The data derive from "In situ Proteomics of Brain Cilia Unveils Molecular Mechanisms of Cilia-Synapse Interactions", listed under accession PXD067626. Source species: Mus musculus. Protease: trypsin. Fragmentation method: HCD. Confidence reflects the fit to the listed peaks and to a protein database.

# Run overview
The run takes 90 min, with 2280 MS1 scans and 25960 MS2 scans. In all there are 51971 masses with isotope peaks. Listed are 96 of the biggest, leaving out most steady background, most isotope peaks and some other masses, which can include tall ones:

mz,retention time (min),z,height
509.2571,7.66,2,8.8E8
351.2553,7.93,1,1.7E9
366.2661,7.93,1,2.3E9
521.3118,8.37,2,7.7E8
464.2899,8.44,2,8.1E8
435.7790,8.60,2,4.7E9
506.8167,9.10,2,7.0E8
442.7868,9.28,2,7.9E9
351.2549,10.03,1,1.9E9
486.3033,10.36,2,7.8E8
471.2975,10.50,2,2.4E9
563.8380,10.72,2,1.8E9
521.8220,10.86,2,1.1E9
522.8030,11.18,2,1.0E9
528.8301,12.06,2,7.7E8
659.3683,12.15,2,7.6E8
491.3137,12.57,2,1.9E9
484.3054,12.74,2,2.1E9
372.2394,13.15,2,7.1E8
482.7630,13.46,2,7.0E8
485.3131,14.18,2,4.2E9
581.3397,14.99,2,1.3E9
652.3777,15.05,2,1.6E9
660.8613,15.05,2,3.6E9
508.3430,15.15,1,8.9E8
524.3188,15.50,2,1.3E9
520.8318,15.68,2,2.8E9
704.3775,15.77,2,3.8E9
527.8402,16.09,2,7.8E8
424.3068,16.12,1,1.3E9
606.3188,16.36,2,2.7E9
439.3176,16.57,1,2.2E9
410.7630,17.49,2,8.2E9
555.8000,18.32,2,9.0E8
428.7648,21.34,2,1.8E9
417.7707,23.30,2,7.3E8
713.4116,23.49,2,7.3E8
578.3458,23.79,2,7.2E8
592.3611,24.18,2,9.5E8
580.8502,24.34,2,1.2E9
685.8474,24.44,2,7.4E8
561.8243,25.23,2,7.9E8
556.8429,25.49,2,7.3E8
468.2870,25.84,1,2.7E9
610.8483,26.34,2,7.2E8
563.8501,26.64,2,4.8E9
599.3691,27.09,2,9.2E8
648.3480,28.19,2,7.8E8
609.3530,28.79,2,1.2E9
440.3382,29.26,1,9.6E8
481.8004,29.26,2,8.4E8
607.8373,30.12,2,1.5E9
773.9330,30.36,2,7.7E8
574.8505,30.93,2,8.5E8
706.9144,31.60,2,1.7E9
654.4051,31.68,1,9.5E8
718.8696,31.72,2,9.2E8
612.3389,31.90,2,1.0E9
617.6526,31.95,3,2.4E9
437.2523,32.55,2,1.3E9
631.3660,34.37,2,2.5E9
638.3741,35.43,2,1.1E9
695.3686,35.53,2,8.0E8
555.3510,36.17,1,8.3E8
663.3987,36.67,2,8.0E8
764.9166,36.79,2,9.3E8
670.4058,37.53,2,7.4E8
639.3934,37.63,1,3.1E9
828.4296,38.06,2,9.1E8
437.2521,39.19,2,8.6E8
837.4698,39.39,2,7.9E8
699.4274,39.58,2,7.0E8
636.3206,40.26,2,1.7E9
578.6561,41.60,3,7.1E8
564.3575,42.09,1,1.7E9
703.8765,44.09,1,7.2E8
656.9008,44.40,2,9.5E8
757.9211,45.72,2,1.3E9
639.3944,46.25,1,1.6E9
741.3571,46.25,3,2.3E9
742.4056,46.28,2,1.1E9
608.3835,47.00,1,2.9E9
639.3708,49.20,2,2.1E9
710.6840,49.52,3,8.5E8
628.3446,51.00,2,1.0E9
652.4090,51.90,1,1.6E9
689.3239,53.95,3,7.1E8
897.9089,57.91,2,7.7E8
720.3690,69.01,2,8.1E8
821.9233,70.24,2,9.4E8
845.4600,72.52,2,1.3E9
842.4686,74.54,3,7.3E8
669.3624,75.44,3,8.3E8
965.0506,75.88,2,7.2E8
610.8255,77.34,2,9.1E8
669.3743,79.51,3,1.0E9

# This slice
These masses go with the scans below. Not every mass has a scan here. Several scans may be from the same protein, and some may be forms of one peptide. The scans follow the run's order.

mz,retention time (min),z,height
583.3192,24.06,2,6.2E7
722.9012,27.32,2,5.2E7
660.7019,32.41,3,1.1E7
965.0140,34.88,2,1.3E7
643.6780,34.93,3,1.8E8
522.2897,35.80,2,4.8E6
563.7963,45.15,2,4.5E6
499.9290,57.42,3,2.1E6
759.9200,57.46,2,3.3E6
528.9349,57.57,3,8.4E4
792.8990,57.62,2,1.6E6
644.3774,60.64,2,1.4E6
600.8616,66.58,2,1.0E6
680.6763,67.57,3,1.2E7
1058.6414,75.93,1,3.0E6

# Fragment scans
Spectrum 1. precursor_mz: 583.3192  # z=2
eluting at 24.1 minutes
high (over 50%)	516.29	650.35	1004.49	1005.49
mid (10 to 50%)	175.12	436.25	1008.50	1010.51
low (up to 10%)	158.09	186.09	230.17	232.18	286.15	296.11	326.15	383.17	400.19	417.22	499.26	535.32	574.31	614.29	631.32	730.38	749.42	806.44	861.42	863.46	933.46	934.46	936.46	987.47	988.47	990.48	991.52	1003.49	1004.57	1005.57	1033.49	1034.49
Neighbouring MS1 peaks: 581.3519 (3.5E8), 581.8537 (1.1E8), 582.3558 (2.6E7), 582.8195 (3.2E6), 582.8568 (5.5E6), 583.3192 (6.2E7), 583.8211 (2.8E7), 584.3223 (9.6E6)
Putative peptide: (tmtpro)-MVDVGGQR [0.99]
Peaks accounted for: 158.09 y1-NH3; 175.12 y1; 186.09 internal-GQ; 286.15 y2-NH3; 400.19 y4-NH3; 417.22 y4; 436.25 b1; 499.26 y5-NH3; 516.29 y5; 535.32 b2; 574.31 parent-H2O^2; 614.29 y6-NH3; 631.32 y6; 650.35 b3; 730.38 y7; 749.42 b4; 806.44 b5; 863.46 b6; 991.52 b7

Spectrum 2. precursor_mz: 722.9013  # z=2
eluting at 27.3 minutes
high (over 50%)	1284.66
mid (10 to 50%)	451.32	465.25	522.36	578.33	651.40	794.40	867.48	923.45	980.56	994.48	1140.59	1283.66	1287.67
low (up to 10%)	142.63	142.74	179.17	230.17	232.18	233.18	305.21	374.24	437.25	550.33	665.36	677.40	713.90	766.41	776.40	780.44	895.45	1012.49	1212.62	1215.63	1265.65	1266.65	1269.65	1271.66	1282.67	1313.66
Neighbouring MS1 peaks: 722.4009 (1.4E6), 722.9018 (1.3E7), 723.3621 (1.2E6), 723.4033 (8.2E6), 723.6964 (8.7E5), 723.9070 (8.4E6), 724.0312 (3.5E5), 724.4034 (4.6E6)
Putative peptide: (tmtpro)-C(cam)LSEEAK(tmtpro) [0.99]
Peaks accounted for: 305.21 tag ion; 437.25 a1; 451.32 y1; 465.25 b1; 522.36 y2; 550.33 a2; 578.33 b2; 651.40 y3; 665.36 b3; 713.90 parent-H2O^2; 766.41 a4; 776.40 b4-H2O; 780.44 y4; 794.40 b4; 867.48 y5; 895.45 a5; 923.45 b5; 980.56 y6; 994.48 b6

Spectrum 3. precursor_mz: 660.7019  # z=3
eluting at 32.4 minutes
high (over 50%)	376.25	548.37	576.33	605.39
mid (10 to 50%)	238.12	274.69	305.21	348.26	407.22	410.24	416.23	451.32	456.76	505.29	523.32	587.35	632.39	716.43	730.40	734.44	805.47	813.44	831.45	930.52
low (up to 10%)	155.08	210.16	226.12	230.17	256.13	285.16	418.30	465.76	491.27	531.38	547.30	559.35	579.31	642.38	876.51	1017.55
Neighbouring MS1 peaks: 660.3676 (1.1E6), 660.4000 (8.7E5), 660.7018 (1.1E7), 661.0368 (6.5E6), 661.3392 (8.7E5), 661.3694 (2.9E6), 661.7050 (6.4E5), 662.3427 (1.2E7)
Putative peptide: (tmtpro)-AEAPGTVSSAAEGPK(tmtpro) [0.99]
Peaks accounted for: 155.08 internal-PG; 226.12 internal-APG; 238.12 internal-PGT-H2O; 256.13 internal-PGT; 274.69 y2^2; 305.21 tag ion; 348.26 a1; 376.25 b1; 451.32 y1; 505.29 b2; 548.37 y2; 576.33 b3; 605.39 y3; 716.43 y4-H2O; 730.40 b5; 734.44 y4; 805.47 y5; 813.44 b6-H2O; 831.45 b6; 876.51 y6; 930.52 b7; 1017.55 b8

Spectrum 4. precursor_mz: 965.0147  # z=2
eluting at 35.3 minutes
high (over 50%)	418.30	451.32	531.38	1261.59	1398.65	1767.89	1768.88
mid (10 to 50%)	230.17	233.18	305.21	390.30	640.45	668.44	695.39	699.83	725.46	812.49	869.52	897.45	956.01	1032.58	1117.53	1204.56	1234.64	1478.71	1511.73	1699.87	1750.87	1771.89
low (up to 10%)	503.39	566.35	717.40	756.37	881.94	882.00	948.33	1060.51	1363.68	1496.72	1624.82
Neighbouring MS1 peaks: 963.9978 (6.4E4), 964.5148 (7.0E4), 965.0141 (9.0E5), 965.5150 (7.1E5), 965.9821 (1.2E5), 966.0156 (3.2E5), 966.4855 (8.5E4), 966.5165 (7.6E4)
Putative peptide: (tmtpro)-IIHGSGYSDEDK(tmtpro) [0.99]
Peaks accounted for: 305.21 tag ion; 390.30 a1; 418.30 b1; 451.32 y1; 503.39 a2; 531.38 b2; 566.35 y2; 640.45 a3; 668.44 b3; 695.39 y3; 699.83 y10^2; 725.46 b4; 756.37 y11^2; 812.49 b5; 869.52 b6; 897.45 y5; 956.01 parent-H2O^2; 1032.58 b7; 1060.51 y6; 1117.53 y7; 1204.56 y8; 1234.64 b9; 1261.59 y9; 1363.68 b10; 1398.65 y10; 1478.71 b11; 1511.73 y11

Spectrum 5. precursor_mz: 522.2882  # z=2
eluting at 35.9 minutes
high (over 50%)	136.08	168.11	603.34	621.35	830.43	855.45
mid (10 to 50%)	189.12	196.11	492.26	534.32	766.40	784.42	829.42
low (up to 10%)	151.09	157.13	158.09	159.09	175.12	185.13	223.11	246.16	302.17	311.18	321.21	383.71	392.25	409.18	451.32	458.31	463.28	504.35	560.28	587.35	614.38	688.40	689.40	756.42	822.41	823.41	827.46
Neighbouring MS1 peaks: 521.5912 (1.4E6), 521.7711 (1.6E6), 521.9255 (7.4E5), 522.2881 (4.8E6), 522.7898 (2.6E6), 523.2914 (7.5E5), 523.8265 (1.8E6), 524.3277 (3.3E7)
Putative peptide: (tmtpro)-SAASYALG [0.99]
Peaks accounted for: 136.08 imm(Y); 157.13 internal-AL-CO; 185.13 internal-AL; 189.12 y2; 392.25 b1; 463.28 b2; 534.32 b3; 603.34 b4-H2O; 621.35 b4; 756.42 a5; 766.40 b5-H2O; 784.42 b5; 827.46 a6; 855.45 b6

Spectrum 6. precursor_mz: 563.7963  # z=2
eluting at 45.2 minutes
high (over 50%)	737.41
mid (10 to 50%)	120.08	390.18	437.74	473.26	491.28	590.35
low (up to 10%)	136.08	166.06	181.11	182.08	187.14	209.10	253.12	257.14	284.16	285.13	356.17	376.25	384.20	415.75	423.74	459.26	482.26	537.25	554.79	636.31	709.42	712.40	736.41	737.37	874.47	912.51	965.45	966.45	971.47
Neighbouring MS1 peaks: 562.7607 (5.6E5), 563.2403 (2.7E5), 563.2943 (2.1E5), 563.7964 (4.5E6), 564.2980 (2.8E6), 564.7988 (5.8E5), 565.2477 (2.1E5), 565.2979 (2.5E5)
Putative peptide: (tmtpro)-ADVFHAY [0.99]
Peaks accounted for: 120.08 imm(F); 136.08 imm(Y); 181.11 internal-HA-CO; 182.08 y1; 209.10 internal-HA; 253.12 y2; 257.14 internal-FH-CO; 285.13 internal-FH; 356.17 internal-FHA; 376.25 b1; 384.20 internal-VFH; 390.18 y3; 437.74 b5^2; 473.26 b6^2; 491.28 b2; 537.25 y4; 554.79 parent-H2O^2; 590.35 b3; 636.31 y5; 709.42 a4; 737.41 b4; 874.47 b5

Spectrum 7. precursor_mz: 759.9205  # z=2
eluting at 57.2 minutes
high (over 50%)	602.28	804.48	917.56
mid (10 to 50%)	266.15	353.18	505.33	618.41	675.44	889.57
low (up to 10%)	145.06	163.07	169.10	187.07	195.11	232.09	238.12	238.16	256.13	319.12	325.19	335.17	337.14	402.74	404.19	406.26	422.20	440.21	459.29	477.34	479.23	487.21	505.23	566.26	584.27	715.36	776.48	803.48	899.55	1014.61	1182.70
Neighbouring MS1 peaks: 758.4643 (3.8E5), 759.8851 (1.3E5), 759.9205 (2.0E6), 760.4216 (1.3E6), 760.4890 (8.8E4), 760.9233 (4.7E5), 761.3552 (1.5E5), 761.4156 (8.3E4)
Putative peptide: (tmtpro)-TVIGELPPASSGS [0.99]
Peaks accounted for: 145.06 y2-H2O; 163.07 y2; 169.10 internal-PA; 187.07 internal-GE; 195.11 internal-PP; 232.09 y3-H2O; 238.12 internal-PAS-H2O; 256.13 internal-PAS; 266.15 internal-PPA; 319.12 y4-H2O; 337.14 y4; 353.18 internal-PPAS; 406.26 b1; 440.21 internal-PPASS; 477.34 a2; 487.21 y6-H2O; 505.23 y6; 505.33 b2; 584.27 y7-H2O; 602.28 y7; 618.41 b3; 675.44 b4; 715.36 y8; 776.48 a5; 804.48 b5; 889.57 a6; 899.55 b6-H2O; 917.56 b6; 1014.61 b7; 1182.70 b9

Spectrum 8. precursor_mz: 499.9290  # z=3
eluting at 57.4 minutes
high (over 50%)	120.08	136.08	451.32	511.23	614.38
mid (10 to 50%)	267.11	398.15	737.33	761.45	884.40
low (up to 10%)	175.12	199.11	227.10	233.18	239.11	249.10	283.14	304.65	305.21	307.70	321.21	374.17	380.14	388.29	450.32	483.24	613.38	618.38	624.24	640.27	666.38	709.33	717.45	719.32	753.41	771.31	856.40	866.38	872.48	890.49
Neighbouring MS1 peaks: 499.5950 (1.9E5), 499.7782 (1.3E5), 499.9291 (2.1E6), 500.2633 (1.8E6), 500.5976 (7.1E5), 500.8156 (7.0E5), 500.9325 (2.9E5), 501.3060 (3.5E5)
Putative peptide: HEMLPEFYK(tmtpro) [0.99]
Peaks accounted for: 120.08 imm(F); 136.08 imm(Y); 199.11 internal-PE-CO; 227.10 internal-PE; 239.11 a2; 249.10 b2-H2O; 267.11 b2; 304.65 b5^2; 305.21 tag ion; 307.70 y2^2; 374.17 internal-EML; 380.14 b3-H2O; 398.15 b3; 451.32 y1; 483.24 a4; 511.23 b4; 614.38 y2; 709.33 a6; 719.32 b6-H2O; 737.33 b6; 761.45 y3; 856.40 a7; 866.38 b7-H2O; 872.48 y4-H2O; 884.40 b7; 890.49 y4

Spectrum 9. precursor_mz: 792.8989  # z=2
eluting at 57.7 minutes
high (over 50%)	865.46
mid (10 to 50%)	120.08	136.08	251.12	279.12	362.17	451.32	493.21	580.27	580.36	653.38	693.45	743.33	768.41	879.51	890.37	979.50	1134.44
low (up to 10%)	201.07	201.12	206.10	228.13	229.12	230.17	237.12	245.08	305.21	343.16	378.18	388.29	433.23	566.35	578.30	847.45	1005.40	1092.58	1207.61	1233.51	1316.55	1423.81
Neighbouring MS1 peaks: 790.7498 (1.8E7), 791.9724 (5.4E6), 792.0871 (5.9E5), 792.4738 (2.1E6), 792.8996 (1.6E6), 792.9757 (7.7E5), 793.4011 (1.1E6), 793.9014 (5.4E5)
Putative peptide: MFVDLNPDSDK(tmtpro) [0.99]
Peaks accounted for: 120.08 imm(F); 201.12 internal-DL-CO; 228.13 internal-LN; 229.12 internal-DL; 251.12 a2; 279.12 b2; 305.21 tag ion; 343.16 internal-DLN; 362.17 internal-FVD; 378.18 b3; 433.23 y5^2; 451.32 y1; 493.21 b4; 566.35 y2; 653.38 y3; 768.41 y4; 847.45 y5-H2O; 865.46 y5; 979.50 y6; 1092.58 y7; 1207.61 y8

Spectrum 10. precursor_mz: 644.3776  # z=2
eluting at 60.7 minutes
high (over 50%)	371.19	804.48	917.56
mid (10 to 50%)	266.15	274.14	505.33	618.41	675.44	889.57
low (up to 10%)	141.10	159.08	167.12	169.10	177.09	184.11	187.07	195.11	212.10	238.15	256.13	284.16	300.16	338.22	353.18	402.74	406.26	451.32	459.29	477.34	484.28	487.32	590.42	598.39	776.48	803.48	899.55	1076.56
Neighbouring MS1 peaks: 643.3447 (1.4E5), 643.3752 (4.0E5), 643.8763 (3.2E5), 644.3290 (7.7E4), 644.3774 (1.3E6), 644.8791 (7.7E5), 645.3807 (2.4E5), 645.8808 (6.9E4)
Relative to scan 7, this peptide measures about 231.09 Da lighter. Recurring here: that scan's b1, b2, b3, b4, b5 and b6. Moved by the same mass: that scan's y6 to 274.14 (y3 here), y7 to 371.19 (y4 here), y8 to 484.28 (y5 here).
Putative peptide: (tmtpro)-TVIGELPPAS [0.99]
Peaks accounted for: 141.10 internal-PA-CO; 159.08 y2-H2O; 167.12 internal-PP-CO; 169.10 internal-PA; 177.09 y2; 187.07 internal-GE; 195.11 internal-PP; 256.13 y3-H2O; 266.15 internal-PPA; 274.14 y3; 300.16 internal-IGE; 353.18 y4-H2O; 371.19 y4; 406.26 b1; 477.34 a2; 484.28 y5; 487.32 b2-H2O; 505.33 b2; 590.42 a3; 618.41 b3; 675.44 b4; 776.48 a5; 804.48 b5; 889.57 a6; 899.55 b6-H2O; 917.56 b6

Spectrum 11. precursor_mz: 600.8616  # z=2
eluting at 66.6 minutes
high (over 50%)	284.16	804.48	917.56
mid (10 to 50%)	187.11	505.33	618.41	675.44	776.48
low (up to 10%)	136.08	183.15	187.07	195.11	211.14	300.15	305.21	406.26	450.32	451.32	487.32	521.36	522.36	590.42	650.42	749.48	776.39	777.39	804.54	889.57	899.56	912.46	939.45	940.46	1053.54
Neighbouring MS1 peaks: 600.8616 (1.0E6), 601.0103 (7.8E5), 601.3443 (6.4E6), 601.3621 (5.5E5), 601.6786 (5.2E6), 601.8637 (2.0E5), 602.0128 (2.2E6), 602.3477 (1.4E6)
Relative to scan 10, this peptide measures about 87.03 Da lighter. The peaks in common include scan 10's b1, b2, b3, b4, b5 and b6. Moved by the same mass: that scan's y3 to 187.11 (y2 here), y4 to 284.16 (y3 here).
Putative peptide: (tmtpro)-TVIGELPPA [0.99]
Peaks accounted for: 183.15 internal-LP-CO; 187.07 internal-GE; 187.11 y2; 195.11 internal-PP; 211.14 internal-LP; 284.16 y3; 300.15 internal-IGE; 305.21 tag ion; 406.26 b1; 487.32 b2-H2O; 505.33 b2; 590.42 a3; 618.41 b3; 675.44 b4; 776.48 a5; 804.48 b5; 889.57 a6; 899.56 b6-H2O; 917.56 b6

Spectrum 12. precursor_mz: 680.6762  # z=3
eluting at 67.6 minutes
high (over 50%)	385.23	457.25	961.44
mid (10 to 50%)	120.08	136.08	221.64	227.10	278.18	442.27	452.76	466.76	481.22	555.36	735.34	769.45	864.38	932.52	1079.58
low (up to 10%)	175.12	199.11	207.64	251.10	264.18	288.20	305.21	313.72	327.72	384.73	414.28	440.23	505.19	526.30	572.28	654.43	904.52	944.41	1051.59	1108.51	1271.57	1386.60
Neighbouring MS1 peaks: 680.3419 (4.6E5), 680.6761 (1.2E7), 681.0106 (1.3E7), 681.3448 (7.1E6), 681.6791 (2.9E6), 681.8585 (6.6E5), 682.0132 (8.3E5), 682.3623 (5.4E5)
Putative peptide: (tmtpro)-HLVDYFPEYDGPQR [0.99]
Peaks accounted for: 120.08 imm(F); 136.08 imm(Y); 175.12 y1; 199.11 internal-PE-CO; 221.64 b1^2; 227.10 internal-PE; 278.18 b2^2; 305.21 tag ion; 327.72 b3^2; 385.23 b4^2; 414.28 a1; 440.23 y4-NH3; 442.27 b1; 457.25 y4; 466.76 b5^2; 481.22 y8^2; 505.19 internal-PEYD; 555.36 b2; 572.28 y5; 654.43 b3; 735.34 y6; 769.45 b4; 864.38 y7; 904.52 a5; 932.52 b5; 944.41 y8-NH3; 961.44 y8; 1051.59 a6; 1079.58 b6; 1108.51 y9; 1271.57 y10; 1386.60 y11

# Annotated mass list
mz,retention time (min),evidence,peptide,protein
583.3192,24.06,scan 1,(tmtpro)-MVDVGGQR,Gnaq (or a close relative)
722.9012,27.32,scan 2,(tmtpro)-C(cam)LSEEAK(tmtpro),Gnaq
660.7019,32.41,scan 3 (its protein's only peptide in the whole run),(tmtpro)-AEAPGTVSSAAEGPK(tmtpro),Nudcd3 (rests on one peptide)
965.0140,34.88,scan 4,(tmtpro)-IIHGSGYSDEDK(tmtpro),Gnaq
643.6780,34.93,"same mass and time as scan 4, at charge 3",(tmtpro)-IIHGSGYSDEDK(tmtpro),Gnaq
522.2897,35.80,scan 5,(tmtpro)-SAASYALG,Cand1
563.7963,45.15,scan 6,(tmtpro)-ADVFHAY,Cand1
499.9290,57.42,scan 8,HEMLPEFYK(tmtpro),Cand1
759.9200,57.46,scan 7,(tmtpro)-TVIGELPPASSGS,Cand1
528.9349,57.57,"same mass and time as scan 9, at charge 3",MFVDLNPDSDK(tmtpro),Gnaq (or a close relative)
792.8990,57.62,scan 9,MFVDLNPDSDK(tmtpro),Gnaq (or a close relative)
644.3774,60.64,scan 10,(tmtpro)-TVIGELPPAS,Cand1
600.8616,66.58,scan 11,(tmtpro)-TVIGELPPA,Cand1
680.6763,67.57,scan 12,(tmtpro)-HLVDYFPEYDGPQR,Gnaq
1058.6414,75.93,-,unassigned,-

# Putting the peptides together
- Scans 1, 2, 4, 9 and 12: 5 peptides of Guanine nucleotide-binding protein G(q) subunit alpha (Gnaq, P21279). These scans cover residues 10-16, 61-72, 203-210, 287-300 and 312-322 of its 359 residues. 2 of the peptides could also come from a close relative.
- Scans 5, 6, 7, 8, 10 and 11: 6 peptides of Cullin-associated NEDD8-dissociated protein 1 (Cand1, Q6ZQ38). These scans cover residues 112-124, 365-373, 392-398 and 874-881 of its 1230 residues.